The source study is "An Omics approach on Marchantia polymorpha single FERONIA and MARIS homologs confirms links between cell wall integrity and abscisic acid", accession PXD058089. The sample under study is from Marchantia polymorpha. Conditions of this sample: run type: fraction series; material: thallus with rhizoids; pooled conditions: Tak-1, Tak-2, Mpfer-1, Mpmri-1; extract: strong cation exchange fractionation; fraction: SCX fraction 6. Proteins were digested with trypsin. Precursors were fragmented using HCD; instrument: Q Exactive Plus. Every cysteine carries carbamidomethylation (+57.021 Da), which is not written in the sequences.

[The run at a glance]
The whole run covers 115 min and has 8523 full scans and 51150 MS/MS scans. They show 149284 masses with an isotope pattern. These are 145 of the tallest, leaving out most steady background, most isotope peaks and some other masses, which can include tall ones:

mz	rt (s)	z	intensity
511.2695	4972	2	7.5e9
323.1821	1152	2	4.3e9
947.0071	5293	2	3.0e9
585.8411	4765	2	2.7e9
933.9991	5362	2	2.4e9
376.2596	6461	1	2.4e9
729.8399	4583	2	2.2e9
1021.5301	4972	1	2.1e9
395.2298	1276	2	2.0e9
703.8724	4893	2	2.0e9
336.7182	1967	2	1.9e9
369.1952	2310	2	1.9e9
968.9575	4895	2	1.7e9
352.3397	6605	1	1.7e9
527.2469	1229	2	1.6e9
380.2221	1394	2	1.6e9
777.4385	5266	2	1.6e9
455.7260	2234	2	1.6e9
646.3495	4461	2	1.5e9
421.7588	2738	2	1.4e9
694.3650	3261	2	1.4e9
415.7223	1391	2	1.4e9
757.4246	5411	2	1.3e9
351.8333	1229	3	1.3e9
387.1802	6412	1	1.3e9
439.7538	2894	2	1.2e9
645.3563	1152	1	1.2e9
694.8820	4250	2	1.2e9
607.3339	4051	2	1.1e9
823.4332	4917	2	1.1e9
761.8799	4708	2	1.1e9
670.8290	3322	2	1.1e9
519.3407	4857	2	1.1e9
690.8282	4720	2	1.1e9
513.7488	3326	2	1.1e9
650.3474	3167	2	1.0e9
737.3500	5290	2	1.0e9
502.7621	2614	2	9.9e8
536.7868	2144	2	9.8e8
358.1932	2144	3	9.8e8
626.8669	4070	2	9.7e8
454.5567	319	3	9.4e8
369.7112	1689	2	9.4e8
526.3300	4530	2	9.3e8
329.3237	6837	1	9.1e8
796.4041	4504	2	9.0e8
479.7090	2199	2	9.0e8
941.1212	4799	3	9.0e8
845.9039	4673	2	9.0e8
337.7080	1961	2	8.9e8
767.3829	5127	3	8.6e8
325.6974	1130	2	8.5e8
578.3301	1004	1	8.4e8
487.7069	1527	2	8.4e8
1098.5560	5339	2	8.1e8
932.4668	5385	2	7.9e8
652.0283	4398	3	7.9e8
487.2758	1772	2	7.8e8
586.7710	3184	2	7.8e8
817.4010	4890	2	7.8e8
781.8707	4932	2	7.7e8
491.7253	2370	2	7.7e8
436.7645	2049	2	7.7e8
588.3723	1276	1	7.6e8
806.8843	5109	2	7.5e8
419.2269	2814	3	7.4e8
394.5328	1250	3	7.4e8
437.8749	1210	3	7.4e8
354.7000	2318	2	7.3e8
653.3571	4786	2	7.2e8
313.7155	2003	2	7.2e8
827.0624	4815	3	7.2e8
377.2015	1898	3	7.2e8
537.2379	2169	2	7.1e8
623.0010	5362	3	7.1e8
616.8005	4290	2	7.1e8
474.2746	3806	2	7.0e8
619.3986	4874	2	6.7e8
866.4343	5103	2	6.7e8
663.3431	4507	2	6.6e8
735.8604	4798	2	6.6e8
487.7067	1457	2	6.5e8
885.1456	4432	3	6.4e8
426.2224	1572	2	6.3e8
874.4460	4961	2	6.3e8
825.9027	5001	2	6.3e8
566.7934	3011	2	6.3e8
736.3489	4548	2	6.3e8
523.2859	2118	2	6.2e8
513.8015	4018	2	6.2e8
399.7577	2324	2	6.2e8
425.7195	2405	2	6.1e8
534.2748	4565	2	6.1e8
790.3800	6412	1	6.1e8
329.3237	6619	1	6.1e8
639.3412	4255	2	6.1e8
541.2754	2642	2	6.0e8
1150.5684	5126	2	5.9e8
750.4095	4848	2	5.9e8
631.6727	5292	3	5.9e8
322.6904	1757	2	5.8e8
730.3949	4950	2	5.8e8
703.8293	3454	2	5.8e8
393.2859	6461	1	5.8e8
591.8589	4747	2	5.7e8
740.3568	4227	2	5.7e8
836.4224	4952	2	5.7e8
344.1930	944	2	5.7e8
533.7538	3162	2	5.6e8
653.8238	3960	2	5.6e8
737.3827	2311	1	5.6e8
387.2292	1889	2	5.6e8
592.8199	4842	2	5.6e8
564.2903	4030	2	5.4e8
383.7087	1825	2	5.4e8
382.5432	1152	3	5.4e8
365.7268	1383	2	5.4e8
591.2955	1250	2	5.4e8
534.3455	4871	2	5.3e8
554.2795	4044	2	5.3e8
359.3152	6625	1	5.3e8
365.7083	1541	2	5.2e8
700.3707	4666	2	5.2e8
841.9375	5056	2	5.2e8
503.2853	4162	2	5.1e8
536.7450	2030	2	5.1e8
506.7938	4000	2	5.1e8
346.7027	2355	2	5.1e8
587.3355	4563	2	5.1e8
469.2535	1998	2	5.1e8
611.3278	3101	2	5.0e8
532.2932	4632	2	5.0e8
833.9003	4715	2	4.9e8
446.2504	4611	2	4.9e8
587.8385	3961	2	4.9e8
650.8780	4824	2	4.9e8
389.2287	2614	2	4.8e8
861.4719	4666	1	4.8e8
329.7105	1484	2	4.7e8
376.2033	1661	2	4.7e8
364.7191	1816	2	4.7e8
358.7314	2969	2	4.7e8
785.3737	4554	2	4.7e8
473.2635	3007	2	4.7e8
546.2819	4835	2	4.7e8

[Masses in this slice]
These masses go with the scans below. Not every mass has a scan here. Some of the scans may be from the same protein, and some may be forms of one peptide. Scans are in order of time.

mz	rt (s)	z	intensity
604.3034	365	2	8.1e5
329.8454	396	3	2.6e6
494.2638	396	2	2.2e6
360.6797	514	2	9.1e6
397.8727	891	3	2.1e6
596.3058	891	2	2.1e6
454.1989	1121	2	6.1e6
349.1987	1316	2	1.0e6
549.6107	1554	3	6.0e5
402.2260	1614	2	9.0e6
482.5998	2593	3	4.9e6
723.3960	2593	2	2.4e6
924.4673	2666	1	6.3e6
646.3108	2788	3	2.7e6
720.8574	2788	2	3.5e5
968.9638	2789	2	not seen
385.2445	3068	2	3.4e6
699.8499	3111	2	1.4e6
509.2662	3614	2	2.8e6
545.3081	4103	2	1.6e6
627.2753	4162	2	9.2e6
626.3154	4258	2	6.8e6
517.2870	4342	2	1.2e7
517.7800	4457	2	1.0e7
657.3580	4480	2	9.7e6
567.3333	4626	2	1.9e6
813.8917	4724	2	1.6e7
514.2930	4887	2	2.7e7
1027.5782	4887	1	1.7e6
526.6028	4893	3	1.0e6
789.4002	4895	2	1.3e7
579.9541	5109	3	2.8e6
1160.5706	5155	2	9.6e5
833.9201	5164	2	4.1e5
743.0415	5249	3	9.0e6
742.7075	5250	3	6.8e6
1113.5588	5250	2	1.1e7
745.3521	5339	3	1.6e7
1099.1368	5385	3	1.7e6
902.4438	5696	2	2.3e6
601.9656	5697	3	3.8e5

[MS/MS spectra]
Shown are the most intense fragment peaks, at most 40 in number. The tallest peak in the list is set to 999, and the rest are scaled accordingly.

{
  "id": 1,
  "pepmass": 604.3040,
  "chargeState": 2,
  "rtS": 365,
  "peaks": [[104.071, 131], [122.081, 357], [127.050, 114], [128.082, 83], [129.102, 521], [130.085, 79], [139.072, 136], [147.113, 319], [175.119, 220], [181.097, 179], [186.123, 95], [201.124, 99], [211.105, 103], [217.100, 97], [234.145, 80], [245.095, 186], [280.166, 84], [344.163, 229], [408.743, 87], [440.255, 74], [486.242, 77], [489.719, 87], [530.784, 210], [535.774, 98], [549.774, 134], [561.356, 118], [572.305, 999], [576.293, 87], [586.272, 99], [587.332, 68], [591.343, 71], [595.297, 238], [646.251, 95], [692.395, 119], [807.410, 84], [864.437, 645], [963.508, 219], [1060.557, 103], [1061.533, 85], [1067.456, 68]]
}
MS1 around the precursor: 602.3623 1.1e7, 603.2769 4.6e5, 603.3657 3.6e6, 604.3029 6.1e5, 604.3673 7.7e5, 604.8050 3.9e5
Ranking: {"M[Oxidation]PVGDTTASGKK": "99%"}
From: Zeaxanthin epoxidase, chloroplastic (AXG93_2381s1240, A0A176VND1)
Fragment ions:
| m/z | ion |
|---|---|
| 129.102 | y1-H2O |
| 130.085 | y1-NH3 |
| 147.113 | y1 |
| 181.097 | b2-CH4SO |
| 217.100 | a2 |
| 245.095 | b2 |
| 280.166 | b3-CH4SO |
| 344.163 | b3 |
| 530.784 | y11++ |
| 572.305 | precursor-CH4SO++ |
| 591.343 | y6 |
| 595.297 | precursor-H2O++ |
| 692.395 | y7 |
| 807.410 | y8 |
| 864.437 | y9 |
| 963.508 | y10 |
| 1060.557 | y11 |

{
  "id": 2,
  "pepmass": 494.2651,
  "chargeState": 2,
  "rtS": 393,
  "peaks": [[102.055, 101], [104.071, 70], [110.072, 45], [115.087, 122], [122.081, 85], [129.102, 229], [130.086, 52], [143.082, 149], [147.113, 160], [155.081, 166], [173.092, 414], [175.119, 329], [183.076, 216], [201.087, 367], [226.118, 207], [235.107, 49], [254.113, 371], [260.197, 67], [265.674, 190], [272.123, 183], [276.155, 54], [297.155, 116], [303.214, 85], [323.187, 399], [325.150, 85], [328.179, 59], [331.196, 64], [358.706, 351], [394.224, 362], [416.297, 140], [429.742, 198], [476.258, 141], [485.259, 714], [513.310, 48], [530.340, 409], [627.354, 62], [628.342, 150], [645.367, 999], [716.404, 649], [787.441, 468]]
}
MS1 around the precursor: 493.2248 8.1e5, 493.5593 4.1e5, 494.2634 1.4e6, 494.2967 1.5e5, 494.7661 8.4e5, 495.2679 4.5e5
Ranking: {"EAAANVVTGR": "85%"}
From: Uncharacterized protein (Mp_5g01870, A0AAF6BDX8)
Fragment ions:
| m/z | ion |
|---|---|
| 102.055 | a1 |
| 115.087 | internal AA-CO |
| 143.082 | internal AA |
| 173.092 | a2 |
| 175.119 | y1 |
| 183.076 | b2-H2O |
| 201.087 | b2 |
| 254.113 | b3-H2O |
| 272.123 | b3 |
| 323.187 | y6++ |
| 325.150 | b4-H2O |
| 358.706 | y7++ |
| 394.224 | y8++ |
| 429.742 | y9++ |
| 485.259 | precursor-H2O++ |
| 513.310 | y5-H2O |
| 627.354 | y6-H2O |
| 628.342 | y6-NH3 |
| 645.367 | y6 |
| 716.404 | y7 |
| 787.441 | y8 |

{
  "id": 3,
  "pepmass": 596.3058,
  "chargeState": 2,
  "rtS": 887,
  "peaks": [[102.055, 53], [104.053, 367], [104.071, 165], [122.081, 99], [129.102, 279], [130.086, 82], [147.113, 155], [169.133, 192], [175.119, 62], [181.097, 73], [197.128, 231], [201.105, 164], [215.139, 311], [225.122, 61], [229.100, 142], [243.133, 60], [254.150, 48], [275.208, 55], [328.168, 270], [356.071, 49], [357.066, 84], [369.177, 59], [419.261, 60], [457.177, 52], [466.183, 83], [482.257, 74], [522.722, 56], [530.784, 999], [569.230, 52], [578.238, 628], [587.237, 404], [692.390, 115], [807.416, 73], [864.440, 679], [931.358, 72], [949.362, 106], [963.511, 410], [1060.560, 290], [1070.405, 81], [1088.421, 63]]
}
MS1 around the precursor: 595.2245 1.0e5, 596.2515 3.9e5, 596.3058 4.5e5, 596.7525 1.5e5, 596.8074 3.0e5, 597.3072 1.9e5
Compared with scan 1, this peptide measures about 16.00 Da lighter. Shared peaks include that scan's y1, y7, y8, y9, y10, y11 and y11++. Shifted by that mass: scan 1's b2 to 229.100, b3 to 328.168.
Ranking: {"MPVGDTTASGKK": "99%"}
From: Zeaxanthin epoxidase, chloroplastic (AXG93_2381s1240, A0A176VND1)
Fragment ions:
| m/z | ion |
|---|---|
| 104.053 | M immonium |
| 129.102 | y1-H2O |
| 130.086 | y1-NH3 |
| 147.113 | y1 |
| 169.133 | internal PV-CO |
| 197.128 | internal PV |
| 201.105 | a2 |
| 229.100 | b2 |
| 254.150 | internal PVG |
| 275.208 | y2 |
| 328.168 | b3 |
| 369.177 | internal PVGD |
| 419.261 | y4 |
| 482.257 | y10++ |
| 530.784 | y11++ |
| 692.390 | y7 |
| 807.416 | y8 |
| 864.440 | y9 |
| 963.511 | y10 |
| 1060.560 | y11 |

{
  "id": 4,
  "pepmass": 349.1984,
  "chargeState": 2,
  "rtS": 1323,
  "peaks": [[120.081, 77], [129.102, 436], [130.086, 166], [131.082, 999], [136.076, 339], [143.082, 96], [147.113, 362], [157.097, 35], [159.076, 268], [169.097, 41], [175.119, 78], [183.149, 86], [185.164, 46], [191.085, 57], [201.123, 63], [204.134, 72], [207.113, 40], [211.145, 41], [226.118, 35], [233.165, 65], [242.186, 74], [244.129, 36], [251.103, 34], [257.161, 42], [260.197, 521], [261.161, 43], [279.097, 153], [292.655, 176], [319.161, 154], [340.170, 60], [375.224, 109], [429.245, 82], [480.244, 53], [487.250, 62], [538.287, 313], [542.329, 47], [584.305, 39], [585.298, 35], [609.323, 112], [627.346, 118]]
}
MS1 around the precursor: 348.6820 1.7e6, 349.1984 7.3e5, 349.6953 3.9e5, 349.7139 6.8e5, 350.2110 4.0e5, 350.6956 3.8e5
Ranking: unknown

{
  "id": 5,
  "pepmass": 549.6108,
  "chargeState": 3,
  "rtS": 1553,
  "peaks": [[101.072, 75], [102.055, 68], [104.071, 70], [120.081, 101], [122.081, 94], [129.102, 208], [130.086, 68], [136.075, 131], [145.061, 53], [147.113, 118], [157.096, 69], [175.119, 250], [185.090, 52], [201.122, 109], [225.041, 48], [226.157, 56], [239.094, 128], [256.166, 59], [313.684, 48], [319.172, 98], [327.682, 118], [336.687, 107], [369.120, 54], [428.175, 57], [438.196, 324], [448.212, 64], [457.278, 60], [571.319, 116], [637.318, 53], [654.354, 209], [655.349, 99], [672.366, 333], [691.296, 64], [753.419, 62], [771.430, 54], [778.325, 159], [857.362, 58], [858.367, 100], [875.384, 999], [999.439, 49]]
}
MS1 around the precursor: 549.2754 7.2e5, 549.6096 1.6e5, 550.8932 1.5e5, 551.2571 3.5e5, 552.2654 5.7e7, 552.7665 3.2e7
Ranking: {"KAGSLNTVPSNEEGSR selected as M+1": "99%"}
From: Uncharacterized protein (AXG93_3040s1360, A0A176VZT5)
Fragment ions:
| m/z | ion |
|---|---|
| 102.055 | E immonium |
| 120.081 | b3-H2O++ |
| 145.061 | internal GS |
| 157.096 | internal PS-CO |
| 175.119 | y1 |
| 185.090 | internal PS |
| 201.122 | internal SL |
| 319.172 | y3 |
| 327.682 | b7-H2O++ |
| 336.687 | b7++ |
| 428.175 | internal PSNE |
| 438.196 | y8++ |
| 448.212 | y4 |
| 457.278 | b5 |
| 571.319 | b6 |
| 654.354 | b7-H2O |
| 672.366 | b7 |
| 691.296 | y6 |
| 753.419 | b8-H2O |
| 771.430 | b8 |
| 778.325 | y7 |
| 857.362 | y8-H2O |
| 858.367 | y8-NH3 |
| 875.384 | y8 |

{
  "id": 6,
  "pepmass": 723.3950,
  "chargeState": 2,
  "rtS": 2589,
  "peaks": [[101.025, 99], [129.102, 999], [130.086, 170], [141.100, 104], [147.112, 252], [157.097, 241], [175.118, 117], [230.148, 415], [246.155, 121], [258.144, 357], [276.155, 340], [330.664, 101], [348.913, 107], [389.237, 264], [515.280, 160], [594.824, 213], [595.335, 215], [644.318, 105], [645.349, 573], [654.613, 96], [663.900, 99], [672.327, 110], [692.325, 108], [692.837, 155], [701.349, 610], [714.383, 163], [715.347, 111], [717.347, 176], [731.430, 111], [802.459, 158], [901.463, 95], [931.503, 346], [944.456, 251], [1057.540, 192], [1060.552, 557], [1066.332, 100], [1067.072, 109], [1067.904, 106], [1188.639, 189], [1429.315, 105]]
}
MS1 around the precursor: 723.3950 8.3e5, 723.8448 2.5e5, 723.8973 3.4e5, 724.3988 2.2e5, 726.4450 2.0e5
Ranking: {"GVTKEEATQIIEK": "99%"}
From: Ribosomal protein L7/L12 C-terminal domain-containing protein (AXG93_638s1270, A0A176W557)
Fragment ions:
| m/z | ion |
|---|---|
| 129.102 | a2 |
| 130.086 | y1-NH3 |
| 147.112 | y1 |
| 157.097 | b2 |
| 230.148 | a3 |
| 258.144 | b3 |
| 276.155 | y2 |
| 389.237 | y3 |
| 515.280 | b5 |
| 594.824 | y10++ |
| 644.318 | b6 |
| 645.349 | y11++ |
| 714.383 | precursor-H2O++ |
| 715.347 | b7 |
| 731.430 | y6 |
| 802.459 | y7 |
| 931.503 | y8 |
| 944.456 | b9 |
| 1057.540 | b10 |
| 1060.552 | y9 |
| 1188.639 | y10 |

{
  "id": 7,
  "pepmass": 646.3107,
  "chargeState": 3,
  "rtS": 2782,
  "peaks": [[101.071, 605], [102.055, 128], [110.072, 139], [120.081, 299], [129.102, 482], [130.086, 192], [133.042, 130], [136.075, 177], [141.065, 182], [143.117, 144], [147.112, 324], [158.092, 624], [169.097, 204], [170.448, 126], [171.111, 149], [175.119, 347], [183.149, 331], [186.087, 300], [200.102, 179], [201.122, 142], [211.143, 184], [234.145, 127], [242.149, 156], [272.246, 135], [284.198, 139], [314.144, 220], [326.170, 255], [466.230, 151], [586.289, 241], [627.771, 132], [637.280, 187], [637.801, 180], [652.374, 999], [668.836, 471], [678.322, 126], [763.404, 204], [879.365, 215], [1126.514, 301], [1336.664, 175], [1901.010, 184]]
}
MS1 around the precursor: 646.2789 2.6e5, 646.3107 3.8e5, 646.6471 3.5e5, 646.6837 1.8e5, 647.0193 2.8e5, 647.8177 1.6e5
Ranking: {"NAQGETPIDCAQPTLGHK": "90%"}
From: FYVE-type domain-containing protein (Mp_5g08360, A0AAF6BG81)
Fragment ions:
| m/z | ion |
|---|---|
| 101.071 | Q immonium |
| 102.055 | E immonium |
| 110.072 | H immonium |
| 129.102 | y1-H2O |
| 130.086 | y1-NH3 |
| 133.042 | C(cam) immonium |
| 147.112 | y1 |
| 158.092 | a2 |
| 186.087 | b2 |
| 314.144 | b3 |
| 326.170 | internal PID |
| 652.374 | y6 |
| 668.836 | y12++ |
| 763.404 | y7-NH3 |
| 1126.514 | y10 |
| 1336.664 | y12 |

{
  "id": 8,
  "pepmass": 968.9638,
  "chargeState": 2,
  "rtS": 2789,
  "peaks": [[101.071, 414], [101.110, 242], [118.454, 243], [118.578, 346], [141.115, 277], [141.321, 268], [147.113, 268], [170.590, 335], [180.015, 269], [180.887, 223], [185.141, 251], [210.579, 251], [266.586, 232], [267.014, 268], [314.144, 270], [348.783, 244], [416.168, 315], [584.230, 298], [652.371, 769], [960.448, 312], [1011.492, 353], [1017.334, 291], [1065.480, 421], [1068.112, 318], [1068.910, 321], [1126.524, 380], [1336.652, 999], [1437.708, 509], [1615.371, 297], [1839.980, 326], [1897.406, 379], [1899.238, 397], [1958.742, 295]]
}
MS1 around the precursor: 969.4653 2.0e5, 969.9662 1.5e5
Same neutral mass as scan 7, at another charge and at about the same time. Shared peaks include scan 7's b3, y1, y6, y10 and y12.
Ranking: {"NAQGETPIDCAQPTLGHK": "90%"}
From: FYVE-type domain-containing protein (Mp_5g08360, A0AAF6BG81)
Fragment ions:
| m/z | ion |
|---|---|
| 101.071 | Q immonium |
| 147.113 | y1 |
| 314.144 | b3 |
| 584.230 | b6-NH3 |
| 652.371 | y6 |
| 960.448 | precursor-NH3++ |
| 1011.492 | y9 |
| 1126.524 | y10 |
| 1336.652 | y12 |
| 1437.708 | y13 |

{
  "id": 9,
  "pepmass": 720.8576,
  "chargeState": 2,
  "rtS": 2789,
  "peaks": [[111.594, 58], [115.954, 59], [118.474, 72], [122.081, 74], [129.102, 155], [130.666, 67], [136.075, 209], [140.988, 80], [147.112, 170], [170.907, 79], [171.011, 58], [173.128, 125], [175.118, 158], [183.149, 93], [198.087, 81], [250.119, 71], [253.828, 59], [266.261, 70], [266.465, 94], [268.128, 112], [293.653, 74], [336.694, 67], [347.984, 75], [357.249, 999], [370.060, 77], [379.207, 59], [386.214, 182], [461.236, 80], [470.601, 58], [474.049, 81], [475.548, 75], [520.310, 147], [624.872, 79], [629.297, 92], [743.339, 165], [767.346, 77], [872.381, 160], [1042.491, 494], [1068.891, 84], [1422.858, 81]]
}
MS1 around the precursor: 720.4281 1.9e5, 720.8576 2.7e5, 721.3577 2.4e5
Ranking: no peptide assigned

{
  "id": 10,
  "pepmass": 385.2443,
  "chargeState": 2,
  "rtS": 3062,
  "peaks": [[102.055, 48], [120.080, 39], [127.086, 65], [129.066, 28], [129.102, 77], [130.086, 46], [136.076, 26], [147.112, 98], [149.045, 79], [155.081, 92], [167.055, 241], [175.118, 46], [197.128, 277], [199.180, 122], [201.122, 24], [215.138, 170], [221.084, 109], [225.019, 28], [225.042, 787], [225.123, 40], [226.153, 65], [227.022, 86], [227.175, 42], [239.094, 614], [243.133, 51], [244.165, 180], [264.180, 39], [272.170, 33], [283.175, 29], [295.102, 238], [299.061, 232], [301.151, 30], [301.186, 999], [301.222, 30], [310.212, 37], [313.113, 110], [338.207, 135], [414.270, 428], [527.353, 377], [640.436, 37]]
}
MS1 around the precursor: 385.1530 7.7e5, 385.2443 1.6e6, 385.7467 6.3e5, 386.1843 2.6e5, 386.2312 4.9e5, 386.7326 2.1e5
Ranking: {"ELLLGPK": "99%"}
From: Uncharacterized protein (AXG93_1130s1400, A0A176VH37)
Fragment ions:
| m/z | ion |
|---|---|
| 102.055 | a1 |
| 127.086 | internal GP-CO |
| 129.102 | y1-H2O |
| 130.086 | y1-NH3 |
| 147.112 | y1 |
| 155.081 | internal GP |
| 199.180 | internal LL-CO |
| 215.138 | a2 |
| 225.123 | b2-H2O |
| 226.153 | y2-H2O |
| 227.175 | internal LL |
| 243.133 | b2 |
| 244.165 | y2 |
| 264.180 | y5++ |
| 283.175 | y3-H2O |
| 301.186 | y3 |
| 338.207 | b3-H2O |
| 414.270 | y4 |
| 527.353 | y5 |
| 640.436 | y6 |

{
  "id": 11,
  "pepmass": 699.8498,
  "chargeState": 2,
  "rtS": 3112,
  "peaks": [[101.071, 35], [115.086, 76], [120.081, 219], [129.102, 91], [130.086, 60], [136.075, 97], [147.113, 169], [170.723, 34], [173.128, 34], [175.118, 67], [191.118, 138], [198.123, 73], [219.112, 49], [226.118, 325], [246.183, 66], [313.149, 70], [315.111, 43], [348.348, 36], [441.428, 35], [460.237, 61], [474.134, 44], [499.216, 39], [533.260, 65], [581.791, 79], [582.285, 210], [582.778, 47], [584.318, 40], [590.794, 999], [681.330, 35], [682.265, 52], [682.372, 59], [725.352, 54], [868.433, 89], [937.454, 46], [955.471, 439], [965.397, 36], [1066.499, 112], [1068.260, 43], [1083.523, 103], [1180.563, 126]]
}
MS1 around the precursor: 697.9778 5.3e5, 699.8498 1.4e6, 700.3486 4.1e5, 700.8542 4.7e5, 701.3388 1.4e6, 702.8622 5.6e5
Ranking: {"FAPQSGESYSVVK": "99%"}
From: Uncharacterized protein (AXG93_3040s1360, A0A176VZT5)
Fragment ions:
| m/z | ion |
|---|---|
| 101.071 | Q immonium |
| 120.081 | F immonium |
| 129.102 | y1-H2O |
| 130.086 | y1-NH3 |
| 136.075 | Y immonium |
| 147.113 | y1 |
| 191.118 | a2 |
| 198.123 | internal PQ-CO |
| 219.112 | b2 |
| 226.118 | internal PQ |
| 246.183 | y2 |
| 313.149 | internal PQS |
| 499.216 | internal PQSGE |
| 533.260 | y10-H2O++ |
| 581.791 | y11-H2O++ |
| 582.285 | y11-NH3++ |
| 590.794 | y11++ |
| 682.372 | y6 |
| 868.433 | y8 |
| 937.454 | y9-H2O |
| 955.471 | y9 |
| 1066.499 | y10-NH3 |
| 1083.523 | y10 |
| 1180.563 | y11 |

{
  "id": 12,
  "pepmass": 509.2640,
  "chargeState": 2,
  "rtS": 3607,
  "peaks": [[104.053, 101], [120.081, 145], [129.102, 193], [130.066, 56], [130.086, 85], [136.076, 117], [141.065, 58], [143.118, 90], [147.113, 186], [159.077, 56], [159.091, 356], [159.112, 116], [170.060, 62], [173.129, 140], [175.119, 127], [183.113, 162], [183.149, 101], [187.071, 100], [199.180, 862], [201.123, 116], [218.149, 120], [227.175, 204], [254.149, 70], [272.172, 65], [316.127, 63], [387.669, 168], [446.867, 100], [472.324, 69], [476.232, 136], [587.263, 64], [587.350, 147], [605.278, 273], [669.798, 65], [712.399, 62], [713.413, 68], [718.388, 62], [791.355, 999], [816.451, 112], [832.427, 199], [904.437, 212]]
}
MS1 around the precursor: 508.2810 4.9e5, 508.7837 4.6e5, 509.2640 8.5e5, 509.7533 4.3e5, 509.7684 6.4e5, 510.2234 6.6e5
Ranking: {"LLWEEEAK": "99%"}
From: Metalloenzyme domain-containing protein (AXG93_1629s1050, A0A176WDI9)
Fragment ions:
| m/z | ion |
|---|---|
| 129.102 | y1-H2O |
| 130.086 | y1-NH3 |
| 147.113 | y1 |
| 159.091 | W immonium |
| 199.180 | a2 |
| 201.123 | y2-NH3 |
| 218.149 | y2 |
| 227.175 | b2 |
| 316.127 | internal WE |
| 387.669 | y6-NH3++ |
| 476.232 | y4 |
| 587.263 | y5-H2O |
| 605.278 | y5 |
| 791.355 | y6 |
| 904.437 | y7 |

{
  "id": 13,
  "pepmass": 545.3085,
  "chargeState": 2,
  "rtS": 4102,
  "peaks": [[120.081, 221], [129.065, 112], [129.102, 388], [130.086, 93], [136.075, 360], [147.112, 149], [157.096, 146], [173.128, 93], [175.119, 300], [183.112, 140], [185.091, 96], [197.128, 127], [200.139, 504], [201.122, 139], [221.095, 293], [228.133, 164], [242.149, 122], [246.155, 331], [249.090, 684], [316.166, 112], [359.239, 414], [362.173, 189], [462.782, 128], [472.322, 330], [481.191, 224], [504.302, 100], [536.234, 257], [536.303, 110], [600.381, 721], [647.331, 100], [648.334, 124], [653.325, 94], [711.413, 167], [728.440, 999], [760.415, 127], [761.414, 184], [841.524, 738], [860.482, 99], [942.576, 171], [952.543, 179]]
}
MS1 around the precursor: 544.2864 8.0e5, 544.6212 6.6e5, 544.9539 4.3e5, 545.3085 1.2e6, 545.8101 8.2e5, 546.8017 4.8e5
Ranking: {"M[Oxidation]TLQQILAR": "99%"}
From: Zeaxanthin epoxidase, chloroplastic (AXG93_2381s1240, A0A176VND1)
Fragment ions:
| m/z | ion |
|---|---|
| 175.119 | y1 |
| 185.091 | b2-CH4SO |
| 221.095 | a2 |
| 242.149 | internal LQ |
| 246.155 | y2 |
| 249.090 | b2 |
| 359.239 | y3 |
| 362.173 | b3 |
| 462.782 | y8-H2O++ |
| 472.322 | y4 |
| 536.303 | precursor-H2O++ |
| 600.381 | y5 |
| 711.413 | y6-NH3 |
| 728.440 | y6 |
| 841.524 | y7 |
| 942.576 | y8 |

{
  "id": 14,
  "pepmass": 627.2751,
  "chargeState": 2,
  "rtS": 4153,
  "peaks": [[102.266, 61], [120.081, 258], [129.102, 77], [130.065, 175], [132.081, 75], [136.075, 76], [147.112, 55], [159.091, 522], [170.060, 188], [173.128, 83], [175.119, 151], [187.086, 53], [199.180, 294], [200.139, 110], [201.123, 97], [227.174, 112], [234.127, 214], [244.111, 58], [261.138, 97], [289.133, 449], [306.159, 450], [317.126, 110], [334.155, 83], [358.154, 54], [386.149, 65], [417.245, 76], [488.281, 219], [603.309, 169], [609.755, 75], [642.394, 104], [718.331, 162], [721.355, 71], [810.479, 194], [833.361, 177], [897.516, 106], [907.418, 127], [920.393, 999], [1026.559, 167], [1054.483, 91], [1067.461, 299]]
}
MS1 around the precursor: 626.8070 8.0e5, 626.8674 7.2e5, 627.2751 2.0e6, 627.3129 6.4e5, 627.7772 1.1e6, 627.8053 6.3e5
Ranking: {"WFSDDDALER": "99%"}
From: Zeaxanthin epoxidase, chloroplastic (AXG93_2381s1240, A0A176VND1)
Fragment ions:
| m/z | ion |
|---|---|
| 120.081 | F immonium |
| 159.091 | W immonium |
| 175.119 | y1 |
| 306.159 | a2 |
| 334.155 | b2 |
| 417.245 | y3 |
| 488.281 | y4 |
| 603.309 | y5 |
| 718.331 | y6 |
| 833.361 | y7 |
| 920.393 | y8 |
| 1067.461 | y9 |
Probable second peptide in the scan: LIESPAPGIISR/2 at m/z 626.87, with b2 227.174, y6 642.394, y8 810.479, y9 897.516, y10 1026.559

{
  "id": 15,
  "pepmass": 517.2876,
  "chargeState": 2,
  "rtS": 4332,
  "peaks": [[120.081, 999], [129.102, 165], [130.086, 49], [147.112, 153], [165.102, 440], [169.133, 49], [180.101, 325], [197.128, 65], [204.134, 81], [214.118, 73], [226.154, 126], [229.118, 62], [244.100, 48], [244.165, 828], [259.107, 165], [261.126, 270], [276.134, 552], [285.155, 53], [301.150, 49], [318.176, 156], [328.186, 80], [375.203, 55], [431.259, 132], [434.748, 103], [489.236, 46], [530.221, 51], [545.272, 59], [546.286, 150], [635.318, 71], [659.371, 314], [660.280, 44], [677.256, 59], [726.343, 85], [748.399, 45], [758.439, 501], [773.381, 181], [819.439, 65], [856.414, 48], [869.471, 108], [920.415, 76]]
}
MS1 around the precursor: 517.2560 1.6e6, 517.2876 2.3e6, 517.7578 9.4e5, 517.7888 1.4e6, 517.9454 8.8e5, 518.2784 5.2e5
Ranking: {"FQVLDLNGK": "99%"}
From: MD-2-related lipid-recognition domain-containing protein (AXG93_2381s1300, A0A176VNE0)
Fragment ions:
| m/z | ion |
|---|---|
| 120.081 | F immonium |
| 129.102 | y1-H2O |
| 130.086 | y1-NH3 |
| 147.112 | y1 |
| 204.134 | y2 |
| 229.118 | internal LD |
| 259.107 | b2-NH3 |
| 276.134 | b2 |
| 285.155 | internal LNG |
| 301.150 | y3-NH3 |
| 318.176 | y3 |
| 328.186 | internal VLD |
| 375.203 | b3 |
| 431.259 | y4 |
| 434.748 | y8-H2O++ |
| 546.286 | y5 |
| 659.371 | y6 |
| 758.439 | y7 |
| 869.471 | y8-NH3 |
Probable second peptide in the scan: IM[Oxidation]LDWDPK/2 at m/z 517.26, with y2 244.165, b2 261.126, b4 489.236, y4 545.272, y6 773.381, y7 920.415

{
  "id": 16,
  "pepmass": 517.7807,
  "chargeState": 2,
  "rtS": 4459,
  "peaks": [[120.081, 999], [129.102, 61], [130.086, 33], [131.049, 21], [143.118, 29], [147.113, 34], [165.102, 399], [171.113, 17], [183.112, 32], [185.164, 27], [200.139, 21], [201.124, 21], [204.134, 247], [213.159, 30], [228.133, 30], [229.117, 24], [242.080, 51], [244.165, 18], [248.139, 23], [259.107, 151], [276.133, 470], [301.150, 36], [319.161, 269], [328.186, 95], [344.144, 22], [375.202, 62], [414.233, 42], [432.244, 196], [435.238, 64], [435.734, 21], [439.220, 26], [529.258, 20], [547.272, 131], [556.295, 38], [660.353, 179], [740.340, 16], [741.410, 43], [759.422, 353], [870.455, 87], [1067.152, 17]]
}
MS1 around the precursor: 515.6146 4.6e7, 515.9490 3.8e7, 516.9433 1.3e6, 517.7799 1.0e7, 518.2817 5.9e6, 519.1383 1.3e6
Against scan 15, this peptide measures about 0.99 Da heavier. Shared peaks include scan 15's b2, b3, y1 and y2. Shifted by that mass: scan 15's y3 to 319.161, y4 to 432.244, y5 to 547.272, y6 to 660.353, y7 to 759.422.
Ranking: {"FQVLDLN[Deamidated]GK": "99%"}
From: MD-2-related lipid-recognition domain-containing protein (AXG93_2381s1300, A0A176VNE0)
Fragment ions:
| m/z | ion |
|---|---|
| 120.081 | F immonium |
| 129.102 | y1-H2O |
| 130.086 | y1-NH3 |
| 147.113 | y1 |
| 185.164 | internal VL-CO |
| 200.139 | internal QV-CO |
| 201.124 | internal LD-CO |
| 204.134 | y2 |
| 213.159 | internal VL |
| 228.133 | internal QV |
| 229.117 | internal LD |
| 248.139 | a2 |
| 259.107 | b2-NH3 |
| 276.133 | b2 |
| 301.150 | y3-H2O |
| 319.161 | y3 |
| 328.186 | internal VLD |
| 344.144 | internal DLN[Deamidated] |
| 375.202 | b3 |
| 414.233 | y4-H2O |
| 432.244 | y4 |
| 435.238 | y8-H2O++ |
| 435.734 | y8-NH3++ |
| 529.258 | y5-H2O |
| 547.272 | y5 |
| 660.353 | y6 |
| 741.410 | y7-H2O |
| 759.422 | y7 |
| 870.455 | y8-NH3 |

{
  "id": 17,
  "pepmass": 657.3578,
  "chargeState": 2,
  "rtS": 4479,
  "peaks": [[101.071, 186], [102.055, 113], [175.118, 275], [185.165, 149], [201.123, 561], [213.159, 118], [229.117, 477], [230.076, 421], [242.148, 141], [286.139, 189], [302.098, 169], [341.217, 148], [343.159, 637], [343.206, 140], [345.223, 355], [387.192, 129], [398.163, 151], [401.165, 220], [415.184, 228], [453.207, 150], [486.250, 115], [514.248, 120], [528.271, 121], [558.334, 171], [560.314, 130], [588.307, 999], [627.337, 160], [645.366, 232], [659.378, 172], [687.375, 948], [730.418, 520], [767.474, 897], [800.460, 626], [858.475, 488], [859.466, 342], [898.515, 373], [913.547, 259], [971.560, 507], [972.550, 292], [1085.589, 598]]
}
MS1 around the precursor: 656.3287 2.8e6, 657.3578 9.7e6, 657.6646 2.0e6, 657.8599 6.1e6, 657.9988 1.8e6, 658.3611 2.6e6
Ranking: {"VEGDLLVGADGIR": "99%"}
From: Zeaxanthin epoxidase, chloroplastic (AXG93_2381s1240, A0A176VND1)
Fragment ions:
| m/z | ion |
|---|---|
| 102.055 | E immonium |
| 175.118 | y1 |
| 185.165 | internal LV-CO |
| 201.123 | a2 |
| 213.159 | internal LV |
| 229.117 | b2 |
| 286.139 | b3 |
| 302.098 | internal EGD |
| 341.217 | internal LVGA |
| 343.159 | internal VGAD |
| 345.223 | y3 |
| 401.165 | b4 |
| 415.184 | internal EGDL |
| 486.250 | a5 |
| 514.248 | b5 |
| 588.307 | y6 |
| 627.337 | b6 |
| 687.375 | y7 |
| 800.460 | y8 |
| 913.547 | y9 |
| 1085.589 | y11 |

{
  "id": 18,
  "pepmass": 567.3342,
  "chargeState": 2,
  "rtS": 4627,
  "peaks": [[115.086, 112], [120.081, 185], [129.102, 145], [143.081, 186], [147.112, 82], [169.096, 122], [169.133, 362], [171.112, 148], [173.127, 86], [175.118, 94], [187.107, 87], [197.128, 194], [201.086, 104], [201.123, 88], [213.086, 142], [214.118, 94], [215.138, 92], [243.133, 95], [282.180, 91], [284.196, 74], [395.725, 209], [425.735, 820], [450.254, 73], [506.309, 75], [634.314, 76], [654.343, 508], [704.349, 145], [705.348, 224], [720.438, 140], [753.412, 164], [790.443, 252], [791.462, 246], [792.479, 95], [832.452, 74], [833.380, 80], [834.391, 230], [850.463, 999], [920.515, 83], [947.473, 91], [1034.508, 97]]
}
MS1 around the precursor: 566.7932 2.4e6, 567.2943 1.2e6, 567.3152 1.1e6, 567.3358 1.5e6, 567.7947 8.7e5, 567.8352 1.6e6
Ranking: {"LGIPVGFTTTK": "99%"}
From: U4/U6.U5 small nuclear ribonucleoprotein 27kDa protein domain-containing protein (AXG93_731s1230, A0A176VNT4)
Fragment ions:
| m/z | ion |
|---|---|
| 120.081 | F immonium |
| 129.102 | y1-H2O |
| 147.112 | y1 |
| 169.133 | internal PV-CO |
| 171.112 | b2 |
| 197.128 | internal PV |
| 284.196 | b3 |
| 425.735 | y8++ |
| 450.254 | y4 |
| 654.343 | y6 |
| 753.412 | y7 |
| 832.452 | y8-H2O |
| 850.463 | y8 |

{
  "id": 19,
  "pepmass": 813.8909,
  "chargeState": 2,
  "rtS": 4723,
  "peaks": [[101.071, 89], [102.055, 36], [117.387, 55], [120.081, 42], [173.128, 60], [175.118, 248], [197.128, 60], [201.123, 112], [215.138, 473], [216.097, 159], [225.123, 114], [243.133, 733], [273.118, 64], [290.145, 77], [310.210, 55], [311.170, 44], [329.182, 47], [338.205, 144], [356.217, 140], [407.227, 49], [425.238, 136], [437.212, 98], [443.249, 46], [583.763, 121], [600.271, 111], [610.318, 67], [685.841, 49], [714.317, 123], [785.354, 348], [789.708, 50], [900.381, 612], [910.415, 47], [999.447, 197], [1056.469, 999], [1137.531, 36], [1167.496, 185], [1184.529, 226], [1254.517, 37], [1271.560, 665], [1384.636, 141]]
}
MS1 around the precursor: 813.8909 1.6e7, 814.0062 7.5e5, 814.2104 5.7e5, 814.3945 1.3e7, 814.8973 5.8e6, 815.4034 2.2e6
Ranking: {"ELLSQGVDANYFDR": "99%"}
From: FYVE-type domain-containing protein (Mp_5g08360, A0AAF6BG81)
Fragment ions:
| m/z | ion |
|---|---|
| 101.071 | Q immonium |
| 102.055 | a1 |
| 120.081 | F immonium |
| 173.128 | internal LS-CO |
| 175.118 | y1 |
| 201.123 | internal LS |
| 215.138 | a2 |
| 216.097 | internal SQ |
| 225.123 | b2-H2O |
| 243.133 | b2 |
| 273.118 | y2-NH3 |
| 290.145 | y2 |
| 311.170 | internal LSQ-H2O |
| 329.182 | internal LSQ |
| 338.205 | b3-H2O |
| 356.217 | b3 |
| 425.238 | b4-H2O |
| 437.212 | y3 |
| 443.249 | b4 |
| 583.763 | y10-H2O++ |
| 600.271 | y4 |
| 610.318 | b6-H2O |
| 714.317 | y5 |
| 785.354 | y6 |
| 900.381 | y7 |
| 999.447 | y8 |
| 1056.469 | y9 |
| 1167.496 | y10-NH3 |
| 1184.529 | y10 |
| 1271.560 | y11 |
| 1384.636 | y12 |

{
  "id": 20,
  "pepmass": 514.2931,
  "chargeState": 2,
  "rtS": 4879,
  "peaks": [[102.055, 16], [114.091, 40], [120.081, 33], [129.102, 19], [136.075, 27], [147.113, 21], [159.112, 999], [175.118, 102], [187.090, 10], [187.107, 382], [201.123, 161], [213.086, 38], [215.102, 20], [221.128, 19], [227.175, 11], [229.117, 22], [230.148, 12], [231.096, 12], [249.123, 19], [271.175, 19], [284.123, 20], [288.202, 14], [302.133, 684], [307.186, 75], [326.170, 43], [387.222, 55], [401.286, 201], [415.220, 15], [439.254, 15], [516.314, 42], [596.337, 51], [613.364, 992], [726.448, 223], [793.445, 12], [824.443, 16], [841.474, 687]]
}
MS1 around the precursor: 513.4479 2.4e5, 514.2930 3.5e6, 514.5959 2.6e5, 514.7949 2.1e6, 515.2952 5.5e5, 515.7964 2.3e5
Ranking: {"SVDIPDILR": "99%"}
From: Zeaxanthin epoxidase, chloroplastic (AXG93_2381s1240, A0A176VND1)
Fragment ions:
| m/z | ion |
|---|---|
| 159.112 | a2 |
| 175.118 | y1 |
| 187.107 | b2 |
| 201.123 | internal DI-CO |
| 213.086 | internal PD |
| 215.102 | internal VD |
| 227.175 | internal IL |
| 229.117 | internal DI |
| 271.175 | y2-NH3 |
| 284.123 | b3-H2O |
| 288.202 | y2 |
| 302.133 | b3 |
| 307.186 | y5++ |
| 326.170 | internal DIP |
| 387.222 | a4 |
| 401.286 | y3 |
| 415.220 | b4 |
| 439.254 | internal IPDI |
| 516.314 | y4 |
| 596.337 | y5-NH3 |
| 613.364 | y5 |
| 726.448 | y6 |
| 824.443 | y7-NH3 |
| 841.474 | y7 |

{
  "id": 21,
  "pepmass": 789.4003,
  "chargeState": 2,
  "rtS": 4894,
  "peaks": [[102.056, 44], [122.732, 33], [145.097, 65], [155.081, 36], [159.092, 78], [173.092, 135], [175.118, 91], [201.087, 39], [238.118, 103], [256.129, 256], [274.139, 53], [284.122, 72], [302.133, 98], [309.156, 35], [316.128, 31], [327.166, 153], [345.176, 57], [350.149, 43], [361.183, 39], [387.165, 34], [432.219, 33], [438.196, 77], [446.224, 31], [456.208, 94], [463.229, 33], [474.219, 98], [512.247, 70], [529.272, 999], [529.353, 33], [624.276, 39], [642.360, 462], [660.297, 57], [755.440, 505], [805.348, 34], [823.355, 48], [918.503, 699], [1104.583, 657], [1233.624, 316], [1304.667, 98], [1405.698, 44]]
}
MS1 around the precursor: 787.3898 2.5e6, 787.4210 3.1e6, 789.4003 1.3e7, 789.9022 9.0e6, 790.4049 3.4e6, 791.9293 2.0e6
Ranking: {"ATTAEWYLLPAGER": "99%"}
From: Zeaxanthin epoxidase, chloroplastic (AXG93_2381s1240, A0A176VND1)
Fragment ions:
| m/z | ion |
|---|---|
| 102.056 | E immonium |
| 145.097 | a2 |
| 155.081 | b2-H2O |
| 159.092 | W immonium |
| 173.092 | b2 |
| 175.118 | y1 |
| 201.087 | internal AE |
| 256.129 | b3-H2O |
| 274.139 | b3 |
| 284.122 | internal TAE-H2O |
| 302.133 | internal TAE |
| 316.128 | internal EW |
| 327.166 | b4-H2O |
| 345.176 | b4 |
| 350.149 | internal WY |
| 361.183 | y3 |
| 387.165 | internal AEW |
| 432.219 | y4 |
| 446.224 | a5 |
| 456.208 | b5-H2O |
| 474.219 | b5 |
| 512.247 | y5-NH3 |
| 529.272 | y5 |
| 642.360 | y6 |
| 660.297 | b6 |
| 755.440 | y7 |
| 805.348 | b7-H2O |
| 823.355 | b7 |
| 918.503 | y8 |
| 1104.583 | y9 |
| 1233.624 | y10 |
| 1304.667 | y11 |
| 1405.698 | y12 |

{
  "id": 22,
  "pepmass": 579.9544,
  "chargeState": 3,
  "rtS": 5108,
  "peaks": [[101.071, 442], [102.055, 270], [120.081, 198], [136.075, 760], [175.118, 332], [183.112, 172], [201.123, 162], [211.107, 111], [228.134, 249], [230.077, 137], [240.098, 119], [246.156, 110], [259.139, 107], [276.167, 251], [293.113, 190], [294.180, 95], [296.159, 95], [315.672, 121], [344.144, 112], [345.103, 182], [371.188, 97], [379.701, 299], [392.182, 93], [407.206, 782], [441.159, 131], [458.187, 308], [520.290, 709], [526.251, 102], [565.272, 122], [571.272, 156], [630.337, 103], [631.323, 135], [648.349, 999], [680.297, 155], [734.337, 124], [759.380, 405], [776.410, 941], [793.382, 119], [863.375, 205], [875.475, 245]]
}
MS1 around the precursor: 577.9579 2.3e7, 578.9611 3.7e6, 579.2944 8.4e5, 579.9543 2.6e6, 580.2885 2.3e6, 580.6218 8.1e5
Ranking: {"LNDDLYEVQQIMTR": "99%"}
From: Secretion 22 (MpSEC22, A0A0H5BGA9)
Fragment ions:
| m/z | ion |
|---|---|
| 101.071 | Q immonium |
| 102.055 | E immonium |
| 136.075 | Y immonium |
| 175.118 | y1 |
| 211.107 | b2-NH3 |
| 228.134 | b2 |
| 230.077 | internal ND |
| 259.139 | y2-NH3 |
| 276.167 | y2 |
| 293.113 | internal YE |
| 315.672 | y5-H2O++ |
| 344.144 | internal DDL |
| 345.103 | internal NDD |
| 379.701 | y6-H2O++ |
| 392.182 | internal DLY |
| 407.206 | y3 |
| 441.159 | b4-NH3 |
| 458.187 | b4 |
| 520.290 | y4 |
| 571.272 | b5 |
| 630.337 | y5-H2O |
| 631.323 | y5-NH3 |
| 648.349 | y5 |
| 734.337 | b6 |
| 759.380 | y6-NH3 |
| 776.410 | y6 |
| 863.375 | b7 |
| 875.475 | y7 |

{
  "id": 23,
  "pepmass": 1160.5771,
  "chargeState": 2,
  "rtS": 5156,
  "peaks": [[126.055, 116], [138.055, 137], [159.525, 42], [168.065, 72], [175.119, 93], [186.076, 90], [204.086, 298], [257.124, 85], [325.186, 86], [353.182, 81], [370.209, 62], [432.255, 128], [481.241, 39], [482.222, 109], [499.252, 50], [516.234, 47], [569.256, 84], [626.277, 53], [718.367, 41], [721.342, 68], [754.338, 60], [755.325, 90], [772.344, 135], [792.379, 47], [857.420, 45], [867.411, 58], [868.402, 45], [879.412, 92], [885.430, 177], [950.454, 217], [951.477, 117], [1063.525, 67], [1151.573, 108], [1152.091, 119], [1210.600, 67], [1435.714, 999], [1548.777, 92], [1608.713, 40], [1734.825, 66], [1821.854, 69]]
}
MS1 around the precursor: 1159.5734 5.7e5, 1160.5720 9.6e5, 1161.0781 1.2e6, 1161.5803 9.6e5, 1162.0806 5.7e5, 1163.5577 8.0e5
Ranking: {"QGALESGEIPQFIASASSDGTVR": "99%"}
From: Uncharacterized protein (AXG93_3040s1360, A0A176VZT5)
Fragment ions:
| m/z | ion |
|---|---|
| 175.119 | y1 |
| 257.124 | b3 |
| 353.182 | b4-NH3 |
| 370.209 | b4 |
| 432.255 | y4 |
| 481.241 | b5-H2O |
| 482.222 | b5-NH3 |
| 499.252 | b5 |
| 569.256 | b6-NH3 |
| 626.277 | b7-NH3 |
| 718.367 | y14++ |
| 721.342 | y7 |
| 754.338 | b8-H2O |
| 755.325 | b8-NH3 |
| 772.344 | b8 |
| 792.379 | y8 |
| 867.411 | b9-H2O |
| 868.402 | b9-NH3 |
| 879.412 | y9 |
| 885.430 | b9 |
| 950.454 | y10 |
| 1063.525 | y11 |
| 1151.573 | precursor-H2O++ |
| 1210.600 | y12 |
| 1435.714 | y14 |
| 1548.777 | y15 |

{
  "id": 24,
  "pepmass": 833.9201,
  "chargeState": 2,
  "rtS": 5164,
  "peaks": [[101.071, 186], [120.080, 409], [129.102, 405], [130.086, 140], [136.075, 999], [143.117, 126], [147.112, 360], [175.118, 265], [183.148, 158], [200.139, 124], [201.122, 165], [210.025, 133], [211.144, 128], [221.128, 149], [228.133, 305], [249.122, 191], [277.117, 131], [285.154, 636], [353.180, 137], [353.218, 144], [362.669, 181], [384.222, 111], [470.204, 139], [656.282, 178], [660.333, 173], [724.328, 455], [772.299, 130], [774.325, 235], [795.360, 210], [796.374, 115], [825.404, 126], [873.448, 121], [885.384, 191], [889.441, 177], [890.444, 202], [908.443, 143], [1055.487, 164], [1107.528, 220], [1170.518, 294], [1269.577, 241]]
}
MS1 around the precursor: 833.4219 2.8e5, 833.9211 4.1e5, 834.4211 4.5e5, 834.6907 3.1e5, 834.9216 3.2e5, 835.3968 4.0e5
Ranking: {"INGLVDGLTGAWYCK": "99%"}
From: Zeaxanthin epoxidase, chloroplastic (AXG93_2381s1240, A0A176VND1)
Fragment ions:
| m/z | ion |
|---|---|
| 129.102 | y1-H2O |
| 130.086 | y1-NH3 |
| 136.075 | Y immonium |
| 147.112 | y1 |
| 200.139 | a2 |
| 228.133 | b2 |
| 285.154 | b3 |
| 384.222 | internal NGLV |
| 470.204 | y3 |
| 656.282 | y4 |
| 825.404 | precursor-NH3++ |
| 885.384 | y7 |
| 1055.487 | y9 |
| 1170.518 | y10 |
| 1269.577 | y11 |

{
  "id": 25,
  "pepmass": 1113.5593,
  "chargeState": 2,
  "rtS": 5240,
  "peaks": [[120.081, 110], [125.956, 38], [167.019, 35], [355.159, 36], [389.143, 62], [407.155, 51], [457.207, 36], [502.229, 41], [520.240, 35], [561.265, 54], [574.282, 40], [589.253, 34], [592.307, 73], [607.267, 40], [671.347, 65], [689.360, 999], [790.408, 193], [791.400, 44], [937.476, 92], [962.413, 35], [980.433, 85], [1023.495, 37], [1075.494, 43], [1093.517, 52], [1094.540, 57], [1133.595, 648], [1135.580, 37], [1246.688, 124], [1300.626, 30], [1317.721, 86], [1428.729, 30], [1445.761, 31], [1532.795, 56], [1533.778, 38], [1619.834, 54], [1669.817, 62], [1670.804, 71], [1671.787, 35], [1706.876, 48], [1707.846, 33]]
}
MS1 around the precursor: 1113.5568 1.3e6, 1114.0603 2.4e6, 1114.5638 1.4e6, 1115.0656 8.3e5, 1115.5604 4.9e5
Ranking: {"GDFSLSSSQALPVFTPPGQYK": "99%"}
From: MD-2-related lipid-recognition domain-containing protein (AXG93_2381s1300, A0A176VNE0)
Fragment ions:
| m/z | ion |
|---|---|
| 120.081 | F immonium |
| 389.143 | b4-H2O |
| 407.155 | b4 |
| 502.229 | b5-H2O |
| 520.240 | b5 |
| 589.253 | b6-H2O |
| 592.307 | y5 |
| 607.267 | b6 |
| 689.360 | y6 |
| 790.408 | y7 |
| 937.476 | y8 |
| 962.413 | b10-H2O |
| 980.433 | b10 |
| 1075.494 | b11-H2O |
| 1093.517 | b11 |
| 1133.595 | y10 |
| 1246.688 | y11 |
| 1317.721 | y12 |
| 1428.729 | y13-NH3 |
| 1445.761 | y13 |
| 1532.795 | y14 |
| 1619.834 | y15 |
| 1706.876 | y16 |

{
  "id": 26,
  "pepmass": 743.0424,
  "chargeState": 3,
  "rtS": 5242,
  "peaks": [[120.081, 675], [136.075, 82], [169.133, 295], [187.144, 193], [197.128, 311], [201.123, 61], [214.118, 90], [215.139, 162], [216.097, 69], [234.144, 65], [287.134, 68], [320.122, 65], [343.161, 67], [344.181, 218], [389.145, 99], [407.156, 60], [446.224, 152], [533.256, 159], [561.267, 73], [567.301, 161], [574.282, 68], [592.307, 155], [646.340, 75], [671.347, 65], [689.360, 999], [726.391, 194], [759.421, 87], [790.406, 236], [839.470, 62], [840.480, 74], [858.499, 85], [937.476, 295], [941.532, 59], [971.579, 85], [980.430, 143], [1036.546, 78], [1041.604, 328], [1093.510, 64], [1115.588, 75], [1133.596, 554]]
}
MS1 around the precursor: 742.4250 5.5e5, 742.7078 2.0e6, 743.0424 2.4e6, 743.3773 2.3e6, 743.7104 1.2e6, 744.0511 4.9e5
Ranking: {"GDFSLSSSQALPVFTPPGQYK selected as M+1": "90%"}
From: MD-2-related lipid-recognition domain-containing protein (AXG93_2381s1300, A0A176VNE0)
Fragment ions:
| m/z | ion |
|---|---|
| 120.081 | F immonium |
| 136.075 | Y immonium |
| 169.133 | internal PV-CO |
| 197.128 | internal PV |
| 201.123 | internal SL |
| 216.097 | internal SQ |
| 287.134 | internal SQA |
| 320.122 | b3 |
| 389.145 | b4-H2O |
| 407.156 | b4 |
| 567.301 | y10++ |
| 592.307 | y5 |
| 689.360 | y6 |
| 790.406 | y7 |
| 937.476 | y8 |
| 980.430 | b10 |
| 1036.546 | y9 |
| 1093.510 | b11 |
| 1115.588 | y10-H2O |
| 1133.596 | y10 |

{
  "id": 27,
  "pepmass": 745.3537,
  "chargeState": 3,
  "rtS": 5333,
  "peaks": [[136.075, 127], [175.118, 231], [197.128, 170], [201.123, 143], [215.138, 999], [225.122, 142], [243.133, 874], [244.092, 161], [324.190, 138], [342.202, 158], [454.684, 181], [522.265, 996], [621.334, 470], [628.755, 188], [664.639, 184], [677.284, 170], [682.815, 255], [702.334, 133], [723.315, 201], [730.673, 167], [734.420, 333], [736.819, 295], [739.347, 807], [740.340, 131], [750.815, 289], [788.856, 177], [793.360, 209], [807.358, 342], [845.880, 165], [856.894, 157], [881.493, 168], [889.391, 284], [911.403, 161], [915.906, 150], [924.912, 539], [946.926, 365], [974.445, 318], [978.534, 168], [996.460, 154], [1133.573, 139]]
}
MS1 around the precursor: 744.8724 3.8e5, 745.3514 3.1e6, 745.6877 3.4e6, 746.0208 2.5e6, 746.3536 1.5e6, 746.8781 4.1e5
Ranking: no peptide assigned

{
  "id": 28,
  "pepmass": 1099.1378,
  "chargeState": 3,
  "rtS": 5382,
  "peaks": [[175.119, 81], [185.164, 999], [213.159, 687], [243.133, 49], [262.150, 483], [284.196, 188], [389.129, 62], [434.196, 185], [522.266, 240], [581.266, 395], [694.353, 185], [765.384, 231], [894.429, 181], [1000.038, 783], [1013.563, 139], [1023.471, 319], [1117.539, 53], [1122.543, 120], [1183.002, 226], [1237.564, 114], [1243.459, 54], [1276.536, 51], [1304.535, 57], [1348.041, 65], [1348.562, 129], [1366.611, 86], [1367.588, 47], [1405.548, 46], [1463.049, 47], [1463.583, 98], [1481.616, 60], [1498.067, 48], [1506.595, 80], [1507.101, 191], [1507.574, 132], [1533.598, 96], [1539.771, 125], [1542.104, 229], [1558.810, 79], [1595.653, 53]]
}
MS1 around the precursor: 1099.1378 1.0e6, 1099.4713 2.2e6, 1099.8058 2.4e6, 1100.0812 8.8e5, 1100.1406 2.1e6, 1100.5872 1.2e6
Ranking: {"VIASDDSGGEPFHDSWNDEDVEEAIFGDSR": "99%"}
From: Phospholipid scramblase (Mp_4g17910, A0AAF6BB05)
Fragment ions:
| m/z | ion |
|---|---|
| 175.119 | y1 |
| 185.164 | a2 |
| 213.159 | b2 |
| 262.150 | y2 |
| 284.196 | b3 |
| 389.129 | internal ASDD |
| 434.196 | y4 |
| 581.266 | y5 |
| 694.353 | y6 |
| 765.384 | y7 |
| 894.429 | y8 |
| 1023.471 | y9 |
| 1122.543 | y10 |
| 1183.002 | y20++ |
| 1237.564 | y11 |
| 1304.535 | y23++ |
| 1348.041 | y24++ |
| 1366.611 | y12 |
| 1481.616 | y13 |
| 1498.067 | y27-NH3++ |
| 1506.595 | y27++ |
| 1507.101 | y27++ 13C |
| 1533.598 | y28-NH3++ |
| 1542.104 | y28++ |
| 1595.653 | y14 |

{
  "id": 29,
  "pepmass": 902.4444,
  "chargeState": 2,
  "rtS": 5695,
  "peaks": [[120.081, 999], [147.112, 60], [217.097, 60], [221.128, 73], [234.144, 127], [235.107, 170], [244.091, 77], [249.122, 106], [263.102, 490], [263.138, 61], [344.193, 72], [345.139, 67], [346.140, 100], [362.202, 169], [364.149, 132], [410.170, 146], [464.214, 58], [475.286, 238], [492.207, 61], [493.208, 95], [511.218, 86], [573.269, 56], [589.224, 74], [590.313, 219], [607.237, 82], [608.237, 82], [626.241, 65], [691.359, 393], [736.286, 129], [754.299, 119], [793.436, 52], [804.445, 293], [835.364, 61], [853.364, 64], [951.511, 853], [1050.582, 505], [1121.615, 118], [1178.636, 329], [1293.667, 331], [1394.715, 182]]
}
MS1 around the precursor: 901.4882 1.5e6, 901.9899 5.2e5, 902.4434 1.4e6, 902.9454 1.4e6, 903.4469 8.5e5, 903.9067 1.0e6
Ranking: {"FDFTDGAVFITDLQSK": "99%"}
From: Zeaxanthin epoxidase, chloroplastic (AXG93_2381s1240, A0A176VND1)
Fragment ions:
| m/z | ion |
|---|---|
| 120.081 | F immonium |
| 147.112 | y1 |
| 221.128 | internal FT-CO |
| 234.144 | y2 |
| 235.107 | a2 |
| 244.091 | internal DGA |
| 249.122 | internal FT |
| 263.102 | b2 |
| 344.193 | y3-H2O |
| 345.139 | internal TDGA |
| 346.140 | internal DFT-H2O |
| 362.202 | y3 |
| 364.149 | internal DFT |
| 410.170 | b3 |
| 475.286 | y4 |
| 493.208 | b4-H2O |
| 511.218 | b4 |
| 590.313 | y5 |
| 608.237 | b5-H2O |
| 626.241 | b5 |
| 691.359 | y6 |
| 736.286 | b7-H2O |
| 754.299 | b7 |
| 804.445 | y7 |
| 835.364 | b8-H2O |
| 853.364 | b8 |
| 951.511 | y8 |
| 1050.582 | y9 |
| 1121.615 | y10 |
| 1178.636 | y11 |
| 1293.667 | y12 |
| 1394.715 | y13 |

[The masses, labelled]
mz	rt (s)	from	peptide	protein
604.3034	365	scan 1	M[Oxidation]PVGDTTASGKK	Zeaxanthin epoxidase, chloroplastic (A0A176VND1)
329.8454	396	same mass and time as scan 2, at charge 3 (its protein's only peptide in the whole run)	EAAANVVTGR	Uncharacterized protein (A0AAF6BDX8) (rests on one peptide)
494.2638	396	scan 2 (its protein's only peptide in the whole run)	EAAANVVTGR	Uncharacterized protein (A0AAF6BDX8) (rests on one peptide)
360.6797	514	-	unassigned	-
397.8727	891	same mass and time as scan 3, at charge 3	MPVGDTTASGKK	Zeaxanthin epoxidase, chloroplastic (A0A176VND1)
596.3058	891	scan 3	MPVGDTTASGKK	Zeaxanthin epoxidase, chloroplastic (A0A176VND1)
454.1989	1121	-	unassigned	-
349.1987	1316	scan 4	unassigned	-
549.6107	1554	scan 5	KAGSLNTVPSNEEGSR selected as M+1	Uncharacterized protein (A0A176VZT5)
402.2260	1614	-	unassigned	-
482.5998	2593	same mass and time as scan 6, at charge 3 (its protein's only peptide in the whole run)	GVTKEEATQIIEK	Ribosomal protein L7/L12 C-terminal domain-containing protein (A0A176W557) (rests on one peptide)
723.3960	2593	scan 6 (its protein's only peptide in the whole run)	GVTKEEATQIIEK	Ribosomal protein L7/L12 C-terminal domain-containing protein (A0A176W557) (rests on one peptide)
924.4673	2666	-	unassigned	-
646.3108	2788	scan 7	NAQGETPIDCAQPTLGHK	FYVE-type domain-containing protein (A0AAF6BG81)
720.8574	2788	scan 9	unassigned	-
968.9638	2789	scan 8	NAQGETPIDCAQPTLGHK	FYVE-type domain-containing protein (A0AAF6BG81)
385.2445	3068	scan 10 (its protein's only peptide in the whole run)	ELLLGPK	Uncharacterized protein (A0A176VH37) (rests on one peptide)
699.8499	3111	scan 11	FAPQSGESYSVVK	Uncharacterized protein (A0A176VZT5)
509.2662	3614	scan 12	LLWEEEAK	Metalloenzyme domain-containing protein (A0A176WDI9)
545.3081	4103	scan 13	M[Oxidation]TLQQILAR	Zeaxanthin epoxidase, chloroplastic (A0A176VND1)
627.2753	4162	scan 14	WFSDDDALER	Zeaxanthin epoxidase, chloroplastic (A0A176VND1)
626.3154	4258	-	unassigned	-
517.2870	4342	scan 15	FQVLDLNGK	MD-2-related lipid-recognition domain-containing protein (A0A176VNE0)
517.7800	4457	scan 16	FQVLDLN[Deamidated]GK	MD-2-related lipid-recognition domain-containing protein (A0A176VNE0)
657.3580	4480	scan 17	VEGDLLVGADGIR	Zeaxanthin epoxidase, chloroplastic (A0A176VND1)
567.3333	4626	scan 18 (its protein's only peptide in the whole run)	LGIPVGFTTTK	U4/U6.U5 small nuclear ribonucleoprotein 27kDa protein domain-containing protein (A0A176VNT4) (rests on one peptide)
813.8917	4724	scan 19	ELLSQGVDANYFDR	FYVE-type domain-containing protein (A0AAF6BG81)
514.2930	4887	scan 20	SVDIPDILR	Zeaxanthin epoxidase, chloroplastic (A0A176VND1)
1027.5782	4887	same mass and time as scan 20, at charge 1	SVDIPDILR	Zeaxanthin epoxidase, chloroplastic (A0A176VND1)
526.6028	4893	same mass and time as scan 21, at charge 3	ATTAEWYLLPAGER	Zeaxanthin epoxidase, chloroplastic (A0A176VND1)
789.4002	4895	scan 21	ATTAEWYLLPAGER	Zeaxanthin epoxidase, chloroplastic (A0A176VND1)
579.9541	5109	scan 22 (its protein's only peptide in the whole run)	LNDDLYEVQQIMTR	MpSEC22 (rests on one peptide)
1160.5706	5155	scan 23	QGALESGEIPQFIASASSDGTVR	Uncharacterized protein (A0A176VZT5)
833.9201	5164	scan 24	INGLVDGLTGAWYCK	Zeaxanthin epoxidase, chloroplastic (A0A176VND1)
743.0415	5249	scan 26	GDFSLSSSQALPVFTPPGQYK selected as M+1	MD-2-related lipid-recognition domain-containing protein (A0A176VNE0)
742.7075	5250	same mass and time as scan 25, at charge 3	GDFSLSSSQALPVFTPPGQYK	MD-2-related lipid-recognition domain-containing protein (A0A176VNE0)
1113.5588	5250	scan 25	GDFSLSSSQALPVFTPPGQYK	MD-2-related lipid-recognition domain-containing protein (A0A176VNE0)
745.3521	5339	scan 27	unassigned	-
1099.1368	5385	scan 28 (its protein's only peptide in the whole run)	VIASDDSGGEPFHDSWNDEDVEEAIFGDSR	Phospholipid scramblase (A0AAF6BB05) (rests on one peptide)
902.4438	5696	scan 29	FDFTDGAVFITDLQSK	Zeaxanthin epoxidase, chloroplastic (A0A176VND1)
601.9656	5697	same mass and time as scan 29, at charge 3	FDFTDGAVFITDLQSK	Zeaxanthin epoxidase, chloroplastic (A0A176VND1)

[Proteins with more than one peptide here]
- Scans 1, 3, 13, 14, 17, 20, 21, 24 and 29: 8 peptides of Zeaxanthin epoxidase, chloroplastic (AXG93_2381s1240, A0A176VND1). These scans cover residues 197-211, 232-240, 273-285, 449-457, 554-589 and 631-646 of its 707 residues.
- Scans 5, 11 and 23: 3 peptides of Uncharacterized protein (AXG93_3040s1360, A0A176VZT5). These scans cover residues 172-184, 260-282 and 321-336 of its 401 residues.
- Scans 7, 8 and 19: 2 peptides of FYVE-type domain-containing protein (Mp_5g08360, A0AAF6BG81). These scans cover residues 215-228 and 260-277 of its 288 residues.
- Scans 15, 16, 25 and 26: 2 peptides of MD-2-related lipid-recognition domain-containing protein (AXG93_2381s1300, A0A176VNE0). These scans cover residues 101-121 and 124-132 of its 166 residues.